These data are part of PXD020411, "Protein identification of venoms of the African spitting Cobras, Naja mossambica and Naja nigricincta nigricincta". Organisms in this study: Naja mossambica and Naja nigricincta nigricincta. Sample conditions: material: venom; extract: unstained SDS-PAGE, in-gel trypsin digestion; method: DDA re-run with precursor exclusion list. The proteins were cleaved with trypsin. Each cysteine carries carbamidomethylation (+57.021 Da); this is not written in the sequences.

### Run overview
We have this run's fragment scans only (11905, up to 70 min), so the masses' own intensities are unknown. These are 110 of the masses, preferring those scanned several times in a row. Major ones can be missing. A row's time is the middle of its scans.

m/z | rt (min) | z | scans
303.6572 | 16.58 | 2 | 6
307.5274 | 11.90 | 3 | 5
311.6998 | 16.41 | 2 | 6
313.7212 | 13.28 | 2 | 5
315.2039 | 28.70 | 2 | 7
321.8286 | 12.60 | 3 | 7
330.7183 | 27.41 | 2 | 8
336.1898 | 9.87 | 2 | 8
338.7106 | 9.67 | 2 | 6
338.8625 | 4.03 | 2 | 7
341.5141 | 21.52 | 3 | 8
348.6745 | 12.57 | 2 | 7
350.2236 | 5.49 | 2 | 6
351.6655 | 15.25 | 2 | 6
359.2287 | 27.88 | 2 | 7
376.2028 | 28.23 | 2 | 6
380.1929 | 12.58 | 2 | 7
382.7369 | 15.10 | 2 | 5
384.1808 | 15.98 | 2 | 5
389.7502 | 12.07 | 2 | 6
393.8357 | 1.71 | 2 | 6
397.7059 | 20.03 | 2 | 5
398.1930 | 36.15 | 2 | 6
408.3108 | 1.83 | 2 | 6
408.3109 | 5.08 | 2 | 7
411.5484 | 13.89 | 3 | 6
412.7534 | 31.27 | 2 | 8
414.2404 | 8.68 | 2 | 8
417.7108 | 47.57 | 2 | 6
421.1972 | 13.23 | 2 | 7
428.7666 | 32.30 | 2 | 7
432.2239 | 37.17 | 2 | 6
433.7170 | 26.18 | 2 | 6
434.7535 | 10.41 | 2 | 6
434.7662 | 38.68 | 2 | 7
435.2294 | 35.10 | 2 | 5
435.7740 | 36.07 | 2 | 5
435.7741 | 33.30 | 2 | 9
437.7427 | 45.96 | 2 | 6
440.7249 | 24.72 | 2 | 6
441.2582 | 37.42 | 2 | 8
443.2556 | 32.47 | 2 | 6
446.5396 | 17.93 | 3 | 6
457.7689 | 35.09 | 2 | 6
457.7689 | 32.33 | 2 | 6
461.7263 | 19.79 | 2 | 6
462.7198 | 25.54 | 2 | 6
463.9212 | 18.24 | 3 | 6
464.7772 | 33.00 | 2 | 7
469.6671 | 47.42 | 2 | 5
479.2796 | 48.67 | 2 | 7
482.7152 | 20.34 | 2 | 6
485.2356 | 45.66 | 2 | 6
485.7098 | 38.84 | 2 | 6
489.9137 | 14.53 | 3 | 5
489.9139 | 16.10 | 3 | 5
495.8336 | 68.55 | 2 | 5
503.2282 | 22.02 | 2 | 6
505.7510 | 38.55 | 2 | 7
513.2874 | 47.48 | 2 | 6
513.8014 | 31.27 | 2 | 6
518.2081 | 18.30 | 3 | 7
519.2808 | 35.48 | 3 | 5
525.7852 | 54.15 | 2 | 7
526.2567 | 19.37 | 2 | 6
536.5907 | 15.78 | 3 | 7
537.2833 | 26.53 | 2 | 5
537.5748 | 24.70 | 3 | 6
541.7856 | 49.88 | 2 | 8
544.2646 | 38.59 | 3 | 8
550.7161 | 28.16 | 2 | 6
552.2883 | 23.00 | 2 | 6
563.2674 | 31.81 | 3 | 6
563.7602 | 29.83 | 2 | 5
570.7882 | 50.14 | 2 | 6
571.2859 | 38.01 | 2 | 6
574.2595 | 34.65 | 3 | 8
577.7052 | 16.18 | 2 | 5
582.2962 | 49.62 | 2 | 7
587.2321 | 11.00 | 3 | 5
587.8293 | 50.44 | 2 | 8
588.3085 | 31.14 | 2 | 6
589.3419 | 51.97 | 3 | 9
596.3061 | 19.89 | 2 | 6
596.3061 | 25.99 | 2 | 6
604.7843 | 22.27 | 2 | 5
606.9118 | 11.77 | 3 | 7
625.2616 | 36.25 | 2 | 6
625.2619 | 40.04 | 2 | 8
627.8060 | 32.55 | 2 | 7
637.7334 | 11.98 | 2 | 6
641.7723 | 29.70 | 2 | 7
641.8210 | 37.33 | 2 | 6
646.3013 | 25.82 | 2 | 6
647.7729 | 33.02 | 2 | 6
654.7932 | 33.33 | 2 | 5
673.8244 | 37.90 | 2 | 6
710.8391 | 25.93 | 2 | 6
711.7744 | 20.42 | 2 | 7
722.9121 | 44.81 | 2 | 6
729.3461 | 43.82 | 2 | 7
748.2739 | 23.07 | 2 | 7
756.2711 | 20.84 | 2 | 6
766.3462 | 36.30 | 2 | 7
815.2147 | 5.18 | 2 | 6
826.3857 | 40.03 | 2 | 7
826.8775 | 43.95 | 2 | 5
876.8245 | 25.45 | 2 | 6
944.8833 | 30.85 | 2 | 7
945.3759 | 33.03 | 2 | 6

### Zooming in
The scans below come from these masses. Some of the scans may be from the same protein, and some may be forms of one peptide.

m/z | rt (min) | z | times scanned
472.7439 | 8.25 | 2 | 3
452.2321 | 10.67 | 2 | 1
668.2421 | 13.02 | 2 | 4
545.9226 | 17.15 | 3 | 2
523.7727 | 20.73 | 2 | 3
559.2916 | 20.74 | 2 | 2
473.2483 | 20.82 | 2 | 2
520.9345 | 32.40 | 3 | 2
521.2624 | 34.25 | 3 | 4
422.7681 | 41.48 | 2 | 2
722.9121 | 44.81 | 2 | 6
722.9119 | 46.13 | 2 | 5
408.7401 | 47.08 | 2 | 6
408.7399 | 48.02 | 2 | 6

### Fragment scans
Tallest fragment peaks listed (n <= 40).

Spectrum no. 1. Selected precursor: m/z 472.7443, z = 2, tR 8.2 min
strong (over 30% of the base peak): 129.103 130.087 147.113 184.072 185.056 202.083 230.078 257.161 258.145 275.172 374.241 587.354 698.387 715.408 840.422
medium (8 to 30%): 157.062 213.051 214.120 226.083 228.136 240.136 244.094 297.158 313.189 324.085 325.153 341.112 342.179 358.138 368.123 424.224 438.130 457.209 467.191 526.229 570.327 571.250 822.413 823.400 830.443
Assignment: NDQNVVQK
Posterior probability: 0.99
Other candidates: none in contention
From: Endonuclease domain-containing 1 protein (A0A8C6X9A7, Naja naja)
Fragment matches:
258.145 y2-NH3
374.241 y3
587.354 y5
147.113 y1
275.172 y2
230.078 b2
257.161 y2-H2O
129.103 y1-H2O
202.083 a2
715.408 y6
698.387 y6-NH3
130.087 y1-NH3
358.138 b3
830.443 y7
228.136 internal VQ
571.250 b5
342.179 internal QNV
341.112 b3-NH3
313.189 internal NVV
244.094 internal DQ
214.120 internal NV
213.051 b2-NH3
457.209 internal DQNV
570.327 y5-NH3

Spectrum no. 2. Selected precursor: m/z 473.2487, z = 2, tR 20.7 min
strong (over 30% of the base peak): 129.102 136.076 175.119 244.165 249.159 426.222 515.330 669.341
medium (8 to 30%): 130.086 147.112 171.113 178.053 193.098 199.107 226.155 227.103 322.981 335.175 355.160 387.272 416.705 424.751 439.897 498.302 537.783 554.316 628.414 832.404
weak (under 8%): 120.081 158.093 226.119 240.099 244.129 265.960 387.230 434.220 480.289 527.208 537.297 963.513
Assignment: LYDKHNR
Posterior probability: 0.99
Other candidates: none in contention
From: Endonuclease domain-containing 1 protein (A0A8C6X9A7, Naja naja)
Fragment matches:
136.076 imm. Y
669.341 y5
249.159 a2
426.222 y3
175.119 y1
554.316 y4
416.705 y6++
832.404 y6
335.175 y5++
244.129 internal DK
158.093 y1-NH3

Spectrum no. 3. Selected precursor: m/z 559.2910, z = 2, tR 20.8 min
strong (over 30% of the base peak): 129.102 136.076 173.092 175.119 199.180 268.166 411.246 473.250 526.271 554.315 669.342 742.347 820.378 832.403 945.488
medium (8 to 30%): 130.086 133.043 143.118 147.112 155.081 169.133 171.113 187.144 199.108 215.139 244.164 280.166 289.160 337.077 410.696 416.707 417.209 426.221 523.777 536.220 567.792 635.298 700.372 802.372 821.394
Relative to scan 2, this peptide measures about 172.08 Da heavier. The peaks in common include scan 2's y1, y3, y4, y5, y6 and y6++.
Assignment: ATLYDKHNR
Posterior probability: 0.99
Other candidates: none in contention
From: Endonuclease domain-containing 1 protein (A0A8C6X9A7, Naja naja)
Fragment matches:
832.403 y6
554.315 y4
136.076 imm. Y
945.488 y7
175.119 y1
669.342 y5
268.166 b3-H2O
173.092 b2
473.250 y7++
426.221 y3
417.209 y6++ 13C
416.707 y6++
289.160 y2
155.081 b2-H2O
187.144 internal TL-CO
215.139 internal TL
523.777 y8++

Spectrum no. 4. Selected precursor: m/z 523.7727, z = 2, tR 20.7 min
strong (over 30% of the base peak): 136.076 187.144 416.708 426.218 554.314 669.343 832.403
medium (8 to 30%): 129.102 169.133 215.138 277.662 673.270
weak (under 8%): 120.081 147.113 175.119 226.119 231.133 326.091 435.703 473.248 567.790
Against scan 3, this peptide measures about 71.04 Da lighter. The peaks in common include scan 3's y1, y3, y4, y5, y6, y6++ and y7++.
Assignment: TLYDKHNR
Posterior probability: 0.99
Other candidates: none in contention
From: Endonuclease domain-containing 1 protein (A0A8C6X9A7, Naja naja)
Fragment matches:
187.144 a2
832.403 y6
554.314 y4
669.343 y5
416.708 y6++
136.076 imm. Y
426.218 y3
215.138 b2
277.662 y4++
473.248 y7++
175.119 y1

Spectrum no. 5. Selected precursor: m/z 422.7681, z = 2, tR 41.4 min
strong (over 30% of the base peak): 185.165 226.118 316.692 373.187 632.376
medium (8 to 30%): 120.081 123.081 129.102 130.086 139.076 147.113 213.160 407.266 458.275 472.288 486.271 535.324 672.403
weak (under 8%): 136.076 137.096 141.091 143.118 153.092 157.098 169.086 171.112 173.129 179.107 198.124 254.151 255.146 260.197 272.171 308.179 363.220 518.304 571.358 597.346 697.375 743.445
Assignment: IVPQFIK
Posterior probability: 0.99
Other candidates: none in contention
From: Endonuclease domain-containing 1 protein (A0A8C6X9A7, Naja naja)
Fragment matches:
185.165 a2
632.376 y5
373.187 internal PQF
226.118 internal PQ
316.692 y5++
407.266 y3
213.160 b2
147.113 y1
486.271 internal PQFI
129.102 y1-H2O
120.081 imm. F
130.086 y1-NH3
535.324 y4
198.124 internal PQ-CO
260.197 y2
308.179 y5-NH3++

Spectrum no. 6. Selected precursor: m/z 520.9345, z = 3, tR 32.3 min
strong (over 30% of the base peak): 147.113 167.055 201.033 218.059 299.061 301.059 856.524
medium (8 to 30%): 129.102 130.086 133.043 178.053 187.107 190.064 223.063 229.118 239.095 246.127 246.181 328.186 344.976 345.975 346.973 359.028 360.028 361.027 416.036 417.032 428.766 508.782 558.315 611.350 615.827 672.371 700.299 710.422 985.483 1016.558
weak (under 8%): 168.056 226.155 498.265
Assignment: GCIN[+0.9840]VCPKNSALVK
Posterior probability: 0.90
Other candidates: none in contention
From: Cytotoxin 4 (P01452, Naja mossambica)
Fragment matches:
218.059 b2
856.524 y8
147.113 y1
672.371 y12++
615.827 y11++
129.102 y1-H2O
190.064 a2
611.350 internal PKNSAL
508.782 y9++
558.315 y10++
133.043 imm. C(cam)
246.181 y2
130.086 y1-NH3
1016.558 y9
428.766 y8++
328.186 internal IN[+0.9840]V
498.265 internal PKNSA

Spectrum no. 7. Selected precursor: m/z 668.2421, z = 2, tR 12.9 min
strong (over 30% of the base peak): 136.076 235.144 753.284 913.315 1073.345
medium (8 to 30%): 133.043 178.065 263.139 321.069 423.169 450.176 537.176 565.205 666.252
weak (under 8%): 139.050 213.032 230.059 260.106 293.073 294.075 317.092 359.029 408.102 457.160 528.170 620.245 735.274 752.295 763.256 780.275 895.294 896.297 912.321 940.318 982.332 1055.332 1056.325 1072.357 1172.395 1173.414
Assignment: YVCCSTDRCN[+0.9840]
Posterior probability: 0.99
Other candidates: none in contention
From: Cytotoxin 4 (P01452, Naja mossambica)
Fragment matches:
235.144 a2
1073.345 y8
136.076 imm. Y
753.284 y6
913.315 y7
133.043 imm. C(cam)
263.139 b2
450.176 y3
537.176 y8++
666.252 y5
321.069 internal CC
565.205 y4
423.169 b3
528.170 y8-H2O++
1056.325 y8-NH3
1055.332 y8-H2O
294.075 y2
260.106 internal VC
735.274 y6-H2O
293.073 internal CC-CO
408.102 internal CCS
457.160 y7++

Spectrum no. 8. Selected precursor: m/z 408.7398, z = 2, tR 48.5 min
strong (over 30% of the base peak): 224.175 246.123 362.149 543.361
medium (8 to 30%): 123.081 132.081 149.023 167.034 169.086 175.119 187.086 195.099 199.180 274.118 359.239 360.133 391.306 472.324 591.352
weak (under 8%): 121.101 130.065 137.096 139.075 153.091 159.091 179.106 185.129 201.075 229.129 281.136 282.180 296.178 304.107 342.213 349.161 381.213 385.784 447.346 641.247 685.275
Assignment: SWAILAR
Posterior probability: 0.95
Other candidates: none in contention
From: Endonuclease domain-containing 1 protein (A0A8C6X9A7, Naja naja)
Fragment matches:
543.361 y5
246.123 a2
274.118 b2
472.324 y4
175.119 y1
359.239 y3
342.213 y3-NH3
229.129 y2-NH3
159.091 imm. W

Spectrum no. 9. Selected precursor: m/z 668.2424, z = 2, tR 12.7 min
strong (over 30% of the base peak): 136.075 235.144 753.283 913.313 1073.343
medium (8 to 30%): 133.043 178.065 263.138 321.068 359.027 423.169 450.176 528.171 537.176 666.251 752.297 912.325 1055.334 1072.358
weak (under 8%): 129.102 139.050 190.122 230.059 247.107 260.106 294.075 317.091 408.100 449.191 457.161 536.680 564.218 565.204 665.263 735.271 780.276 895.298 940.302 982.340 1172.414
The same precursor as scan 7 and at about the same time. Shared peaks include that scan's y3, y4, y5, y6, y7, y7++, y8 and y8++.
Assignment: YVCCSTDRCN[+0.9840]
Posterior probability: 0.99
Other candidates: none in contention
From: Cytotoxin 4 (P01452, Naja mossambica)
Fragment matches:
235.144 a2
136.075 imm. Y
1073.343 y8
753.283 y6
913.313 y7
133.043 imm. C(cam)
263.138 b2
450.176 y3
537.176 y8++
666.251 y5
321.068 internal CC
423.169 b3
528.171 y8-H2O++
1055.334 y8-H2O
565.204 y4
1172.414 y9
294.075 y2
895.298 y7-H2O
735.271 y6-H2O
260.106 internal VC
457.161 y7++
408.100 internal CCS

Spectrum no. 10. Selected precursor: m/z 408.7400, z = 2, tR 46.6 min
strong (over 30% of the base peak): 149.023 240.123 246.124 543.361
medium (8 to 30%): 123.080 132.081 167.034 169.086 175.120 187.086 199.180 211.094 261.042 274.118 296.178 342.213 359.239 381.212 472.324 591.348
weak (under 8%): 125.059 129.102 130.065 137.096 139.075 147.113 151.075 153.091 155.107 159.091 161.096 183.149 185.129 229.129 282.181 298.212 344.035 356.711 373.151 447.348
The same precursor as scan 8, but 2 min earlier. Shared peaks include that scan's b2, y1, y3, y4 and y5.
Assignment: SWAILAR
Posterior probability: 0.95
Other candidates: none in contention
From: Endonuclease domain-containing 1 protein (A0A8C6X9A7, Naja naja)
Fragment matches:
543.361 y5
246.124 a2
274.118 b2
472.324 y4
175.120 y1
359.239 y3
342.213 y3-NH3
229.129 y2-NH3
185.129 internal AI
159.091 imm. W
298.212 internal AIL
356.711 y6-NH3++

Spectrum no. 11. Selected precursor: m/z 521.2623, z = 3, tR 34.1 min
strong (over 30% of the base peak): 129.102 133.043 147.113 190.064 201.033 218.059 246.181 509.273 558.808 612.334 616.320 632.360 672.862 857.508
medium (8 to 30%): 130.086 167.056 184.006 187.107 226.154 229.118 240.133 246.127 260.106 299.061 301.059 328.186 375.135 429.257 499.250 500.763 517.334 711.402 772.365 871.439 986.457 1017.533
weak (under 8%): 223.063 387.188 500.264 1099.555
Relative to scan 6, this peptide measures about 0.98 Da heavier. The peaks in common include scan 6's b2, y1 and y2. Moved by the same mass, divided by the ion's charge: scan 6's y8 to 857.508, y8++ to 429.257, y9 to 1017.533, y9++ to 509.273, y10++ to 558.808.
Assignment: GCIN[+0.9840]VCPKN[+0.9840]SALVK
Posterior probability: 0.99
Other candidates: none in contention
From: Cytotoxin 4 (P01452, Naja mossambica)
Fragment matches:
218.059 b2
857.508 y8
616.320 y11++
672.862 y12++
147.113 y1
612.334 internal PKN[+0.9840]SAL
509.273 y9++
558.808 y10++
190.064 a2
133.043 imm. C(cam)
632.360 y6
246.181 y2
129.102 y1-H2O
130.086 y1-NH3
226.154 internal PK
517.334 y5
328.186 internal IN[+0.9840]V
229.118 internal IN[+0.9840]
260.106 internal VC
429.257 y8++
1017.533 y9
499.250 internal PKN[+0.9840]SA
500.763 y9-NH3++
375.135 internal N[+0.9840]VC
387.188 internal N[+0.9840]SAL
500.264 y9-H2O++

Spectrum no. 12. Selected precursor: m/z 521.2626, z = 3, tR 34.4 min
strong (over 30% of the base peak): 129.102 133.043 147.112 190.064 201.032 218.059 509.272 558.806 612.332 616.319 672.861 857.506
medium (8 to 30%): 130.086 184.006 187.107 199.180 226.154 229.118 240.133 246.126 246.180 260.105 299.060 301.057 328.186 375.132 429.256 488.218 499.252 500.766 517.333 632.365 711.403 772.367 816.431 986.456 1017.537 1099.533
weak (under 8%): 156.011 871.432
Same precursor as scan 11 and at about the same time. Recurring here: scan 11's y6, y8, y8++, y9, y9++, y10++, y11++ and y12++.
Assignment: GCIN[+0.9840]VCPKN[+0.9840]SALVK
Posterior probability: 0.99
Other candidates: none in contention
From: Cytotoxin 4 (P01452, Naja mossambica)
Fragment matches:
218.059 b2
616.319 y11++
857.506 y8
672.861 y12++
147.112 y1
509.272 y9++
558.806 y10++
612.332 internal PKN[+0.9840]SAL
190.064 a2
129.102 y1-H2O
133.043 imm. C(cam)
130.086 y1-NH3
632.365 y6
246.180 y2
517.333 y5
226.154 internal PK
229.118 internal IN[+0.9840]
429.256 y8++
328.186 internal IN[+0.9840]V
375.132 internal N[+0.9840]VC
260.105 internal VC
1017.537 y9
488.218 internal CIN[+0.9840]V
499.252 internal PKN[+0.9840]SA

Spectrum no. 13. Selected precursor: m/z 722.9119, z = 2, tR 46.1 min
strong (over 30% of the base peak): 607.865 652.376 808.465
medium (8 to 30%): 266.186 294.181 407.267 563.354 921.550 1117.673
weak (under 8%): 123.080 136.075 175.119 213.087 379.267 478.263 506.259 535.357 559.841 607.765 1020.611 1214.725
Assignment: ETPPVIGVPPSPVR
Posterior probability: 0.99
Other candidates: none in contention
From: Endonuclease domain-containing 1 protein (A0A8C6X9A7, Naja naja)
Fragment matches:
607.865 y12++
652.376 y6
808.465 y8
921.550 y9
1117.673 y11
294.181 internal PPV
407.267 internal PPVI
563.354 internal PPVIGV
1214.725 y12
506.259 b5-H2O
213.087 b2-H2O
1020.611 y10
478.263 internal PPSPV
175.119 y1

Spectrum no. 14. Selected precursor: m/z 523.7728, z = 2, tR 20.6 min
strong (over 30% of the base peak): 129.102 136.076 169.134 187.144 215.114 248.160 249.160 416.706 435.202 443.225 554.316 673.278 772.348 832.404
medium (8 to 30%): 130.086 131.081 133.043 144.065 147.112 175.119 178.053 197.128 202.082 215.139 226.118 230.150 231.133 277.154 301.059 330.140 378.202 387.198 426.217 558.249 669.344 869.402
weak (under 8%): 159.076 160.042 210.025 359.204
The same precursor as scan 4 and at about the same time. Shared peaks include scan 4's b2, y1, y3, y4, y5, y6 and y6++.
Assignment: TLYDKHNR
Posterior probability: 0.99
Other candidates: none in contention
From: Endonuclease domain-containing 1 protein (A0A8C6X9A7, Naja naja)
Fragment matches:
187.144 a2
832.404 y6
136.076 imm. Y
416.706 y6++
554.316 y4
669.344 y5
197.128 b2-H2O
175.119 y1
426.217 y3
215.139 b2
378.202 b3

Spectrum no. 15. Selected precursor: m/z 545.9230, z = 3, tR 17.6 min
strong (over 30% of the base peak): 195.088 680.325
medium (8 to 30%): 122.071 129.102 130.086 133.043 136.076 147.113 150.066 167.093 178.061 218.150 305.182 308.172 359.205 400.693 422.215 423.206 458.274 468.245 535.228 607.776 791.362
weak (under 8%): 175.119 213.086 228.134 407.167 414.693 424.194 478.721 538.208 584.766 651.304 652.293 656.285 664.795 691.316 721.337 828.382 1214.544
Assignment: GHLNPN[+0.9840]GHQPDYSAK
Posterior probability: 0.95
Other candidates: none in contention
From: Endonuclease domain-containing 1 protein (A0A8C6X9A7, Naja naja)
Fragment matches:
195.088 b2
680.325 y6
167.093 a2
308.172 b3
129.102 y1-H2O
468.245 y4
607.776 y11++
147.113 y1
422.215 b4
136.076 imm. Y
130.086 y1-NH3
305.182 y3
535.228 internal PN[+0.9840]GHQ
791.362 y7-NH3
218.150 y2
213.086 internal PN[+0.9840]
414.693 b8++
228.134 internal LN
584.766 b11++
478.721 b9++
691.316 b7
828.382 b8
407.167 internal PN[+0.9840]GH
1214.544 y11
664.795 y12++
656.285 y12-NH3++
721.337 y13++

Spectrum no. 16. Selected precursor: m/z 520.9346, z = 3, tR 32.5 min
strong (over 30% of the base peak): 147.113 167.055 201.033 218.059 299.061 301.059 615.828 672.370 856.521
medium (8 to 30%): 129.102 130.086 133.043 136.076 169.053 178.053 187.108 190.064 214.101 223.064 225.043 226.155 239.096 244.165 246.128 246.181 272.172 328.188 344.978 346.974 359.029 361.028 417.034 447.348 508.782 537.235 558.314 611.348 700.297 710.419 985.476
Same precursor as scan 6 and at about the same time. Shared peaks include scan 6's b2, y1, y2, y8, y9++, y10++, y11++ and y12++.
Assignment: GCIN[+0.9840]VCPKNSALVK
Posterior probability: 0.90
Other candidates: none in contention
From: Cytotoxin 4 (P01452, Naja mossambica)
Fragment matches:
218.059 b2
856.521 y8
615.828 y11++
147.113 y1
672.370 y12++
508.782 y9++
133.043 imm. C(cam)
129.102 y1-H2O
190.064 a2
130.086 y1-NH3
246.181 y2
611.348 internal PKNSAL
558.314 y10++
328.188 internal IN[+0.9840]V

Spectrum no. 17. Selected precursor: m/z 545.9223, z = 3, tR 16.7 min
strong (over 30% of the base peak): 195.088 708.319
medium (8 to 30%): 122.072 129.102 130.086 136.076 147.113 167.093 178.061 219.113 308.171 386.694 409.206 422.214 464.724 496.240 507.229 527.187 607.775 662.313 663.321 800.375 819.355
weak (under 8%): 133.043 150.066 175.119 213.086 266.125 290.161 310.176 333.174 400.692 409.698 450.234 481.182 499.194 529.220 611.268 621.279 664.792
The same precursor as scan 15. Shared peaks include scan 15's b2, b3, b4, y1, y11++ and y12++.
Assignment: GHLNPN[+0.9840]GHQPDYSAK
Posterior probability: 0.75
Other candidates: GHLNPNGHQ[+0.9840]PDYSAK (prob. 0.05); anything else (prob. 0.20)
From: Endonuclease domain-containing 1 protein (A0A8C6X9A7, Naja naja), if the peptide is right
Fragment matches (first sequence):
195.088 b2
167.093 a2
308.171 b3
136.076 imm. Y
129.102 y1-H2O
607.775 y11++
147.113 y1
422.214 b4
130.086 y1-NH3
662.313 y6-H2O
213.086 internal PN[+0.9840]
266.125 internal HQ
450.234 y4-H2O
664.792 y12++
290.161 b3-H2O

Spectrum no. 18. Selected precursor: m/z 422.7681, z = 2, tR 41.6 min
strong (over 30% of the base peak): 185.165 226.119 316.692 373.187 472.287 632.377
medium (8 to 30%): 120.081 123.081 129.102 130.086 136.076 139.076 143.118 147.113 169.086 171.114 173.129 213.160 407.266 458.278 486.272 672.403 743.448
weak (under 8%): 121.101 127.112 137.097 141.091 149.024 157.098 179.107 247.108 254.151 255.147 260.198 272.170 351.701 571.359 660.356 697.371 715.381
Same precursor as scan 5 and at about the same time. Recurring here: scan 5's b2, y1, y2, y3, y5 and y5++.
Assignment: IVPQFIK
Posterior probability: 0.90
Other candidates: none in contention
From: Endonuclease domain-containing 1 protein (A0A8C6X9A7, Naja naja)
Fragment matches:
185.165 a2
632.377 y5
373.187 internal PQF
226.119 internal PQ
316.692 y5++
407.266 y3
213.160 b2
147.113 y1
129.102 y1-H2O
486.272 internal PQFI
120.081 imm. F
130.086 y1-NH3
260.198 y2

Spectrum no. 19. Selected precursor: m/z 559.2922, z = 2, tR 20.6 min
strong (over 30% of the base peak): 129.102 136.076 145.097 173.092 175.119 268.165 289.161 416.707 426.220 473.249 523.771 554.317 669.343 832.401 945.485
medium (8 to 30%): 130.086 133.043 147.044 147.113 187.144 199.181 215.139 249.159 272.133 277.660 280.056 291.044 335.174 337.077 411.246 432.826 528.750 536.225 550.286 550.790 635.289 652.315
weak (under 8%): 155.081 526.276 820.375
The same precursor as scan 3 and at about the same time. Recurring here: scan 3's y3, y4, y5, y6, y6++, y7, y7++ and y8++.
Assignment: ATLYDKHNR
Posterior probability: 0.99
Other candidates: none in contention
From: Endonuclease domain-containing 1 protein (A0A8C6X9A7, Naja naja)
Fragment matches:
832.401 y6
554.317 y4
669.343 y5
426.220 y3
473.249 y7++
268.165 b3-H2O
416.707 y6++
945.485 y7
175.119 y1
173.092 b2
136.076 imm. Y
145.097 a2
289.161 y2
523.771 y8++
187.144 internal TL-CO
550.286 parent-H2O++
215.139 internal TL
335.174 y5++
277.660 y4++
272.133 y2-NH3
652.315 y5-NH3
155.081 b2-H2O

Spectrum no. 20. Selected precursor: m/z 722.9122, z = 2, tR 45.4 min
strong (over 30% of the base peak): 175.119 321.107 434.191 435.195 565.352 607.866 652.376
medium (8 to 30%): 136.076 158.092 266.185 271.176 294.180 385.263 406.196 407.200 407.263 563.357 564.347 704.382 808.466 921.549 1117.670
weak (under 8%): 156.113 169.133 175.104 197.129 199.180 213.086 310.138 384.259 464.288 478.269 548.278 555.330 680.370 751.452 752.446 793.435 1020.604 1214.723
Same precursor as scan 13. Shared peaks include that scan's y1, y6, y8, y9, y11, y12 and y12++.
Assignment: ETPPVIGVPPSPVR
Posterior probability: 0.99
Other candidates: none in contention
From: Endonuclease domain-containing 1 protein (A0A8C6X9A7, Naja naja)
Fragment matches:
607.866 y12++
175.119 y1
652.376 y6
808.466 y8
921.549 y9
1117.670 y11
294.180 internal PPV
563.357 internal PPVIGV
158.092 y1-NH3
407.263 internal PPVI
478.269 internal PPSPV
310.138 b3-H2O
464.288 internal PPVIG
169.133 internal PV-CO
213.086 b2-H2O
1214.723 y12
197.129 internal PV

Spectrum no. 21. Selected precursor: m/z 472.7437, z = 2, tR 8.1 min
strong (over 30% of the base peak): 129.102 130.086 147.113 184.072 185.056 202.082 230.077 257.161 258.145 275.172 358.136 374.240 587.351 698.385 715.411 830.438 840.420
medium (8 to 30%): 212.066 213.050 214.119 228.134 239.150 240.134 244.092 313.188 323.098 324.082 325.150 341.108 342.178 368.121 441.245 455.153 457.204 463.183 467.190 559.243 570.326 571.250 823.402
Same precursor as scan 1 and at about the same time. The peaks in common include that scan's b3, b5, y1, y2, y3, y5, y6 and y7.
Assignment: NDQNVVQK
Posterior probability: 0.99
Other candidates: none in contention
From: Endonuclease domain-containing 1 protein (A0A8C6X9A7, Naja naja)
Fragment matches:
374.240 y3
258.145 y2-NH3
587.351 y5
147.113 y1
275.172 y2
230.077 b2
715.411 y6
257.161 y2-H2O
129.102 y1-H2O
698.385 y6-NH3
130.086 y1-NH3
202.082 a2
830.438 y7
358.136 b3
228.134 internal VQ
214.119 internal NV
244.092 internal DQ
342.178 internal QNV
212.066 b2-H2O
213.050 b2-NH3
455.153 b4-NH3
341.108 b3-NH3
457.204 internal DQNV
313.188 internal NVV
571.250 b5
441.245 internal QNVV
570.326 y5-NH3

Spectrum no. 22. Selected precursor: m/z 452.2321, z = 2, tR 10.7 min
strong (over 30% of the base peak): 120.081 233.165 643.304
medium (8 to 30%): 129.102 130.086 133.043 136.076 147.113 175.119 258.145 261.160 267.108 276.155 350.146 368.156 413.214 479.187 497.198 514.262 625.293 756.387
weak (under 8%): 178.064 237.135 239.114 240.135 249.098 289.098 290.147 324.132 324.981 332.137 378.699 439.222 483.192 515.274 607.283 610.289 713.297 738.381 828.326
Assignment: FIETHEK
Posterior probability: 0.99
Other candidates: none in contention
From: Albumin domain-containing protein (A0A8C6X8U0, Naja naja)
Fragment matches:
120.081 imm. F
233.165 a2
643.304 y5
625.293 y5-H2O
756.387 y6
514.262 y4
129.102 y1-H2O
368.156 internal ETH
413.214 y3
497.198 internal ETHE
350.146 internal ETH-H2O
258.145 y2-H2O
147.113 y1
276.155 y2
261.160 b2
130.086 y1-NH3
267.108 internal HE
239.114 internal TH
378.699 y6++
738.381 y6-H2O
249.098 internal HE-H2O

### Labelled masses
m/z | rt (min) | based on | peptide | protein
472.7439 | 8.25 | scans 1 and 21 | NDQNVVQK | Endonuclease domain-containing 1 protein (A0A8C6X9A7)
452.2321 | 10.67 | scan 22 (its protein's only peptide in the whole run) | FIETHEK | Albumin domain-containing protein (A0A8C6X8U0) (rests on one peptide)
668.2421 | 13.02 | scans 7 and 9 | YVCCSTDRCN[+0.9840] | Cytotoxin 4 (P01452)
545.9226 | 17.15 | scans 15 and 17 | GHLNPN[+0.9840]GHQPDYSAK | Endonuclease domain-containing 1 protein (A0A8C6X9A7)
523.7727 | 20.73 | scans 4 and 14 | TLYDKHNR | Endonuclease domain-containing 1 protein (A0A8C6X9A7)
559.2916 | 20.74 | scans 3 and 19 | ATLYDKHNR | Endonuclease domain-containing 1 protein (A0A8C6X9A7)
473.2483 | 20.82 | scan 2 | LYDKHNR | Endonuclease domain-containing 1 protein (A0A8C6X9A7)
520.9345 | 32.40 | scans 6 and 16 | GCIN[+0.9840]VCPKNSALVK | Cytotoxin 4 (P01452)
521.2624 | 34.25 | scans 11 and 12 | GCIN[+0.9840]VCPKN[+0.9840]SALVK | Cytotoxin 4 (P01452)
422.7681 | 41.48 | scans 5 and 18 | IVPQFIK | Endonuclease domain-containing 1 protein (A0A8C6X9A7)
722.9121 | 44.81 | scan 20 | ETPPVIGVPPSPVR | Endonuclease domain-containing 1 protein (A0A8C6X9A7)
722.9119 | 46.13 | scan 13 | ETPPVIGVPPSPVR | Endonuclease domain-containing 1 protein (A0A8C6X9A7)
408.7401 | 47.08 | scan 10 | SWAILAR | Endonuclease domain-containing 1 protein (A0A8C6X9A7)
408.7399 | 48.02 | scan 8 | SWAILAR | Endonuclease domain-containing 1 protein (A0A8C6X9A7)

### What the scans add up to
- Scans 1, 2, 3, 4, 5, 8, 10, 13, 14, 15, 18, 19, 20 and 21: 8 peptides of Endonuclease domain-containing 1 protein (A0A8C6X9A7, Naja naja). These scans cover residues 36-49, 61-69, 131-145, 154-160 and 223-237 of its 266 residues. Scan 17 may belong here too.
- Scans 6, 7, 9, 11, 12 and 16: 2 peptides of Cytotoxin 4 (P01452, Naja mossambica). These scans cover residues 37-60 of its 60 residues.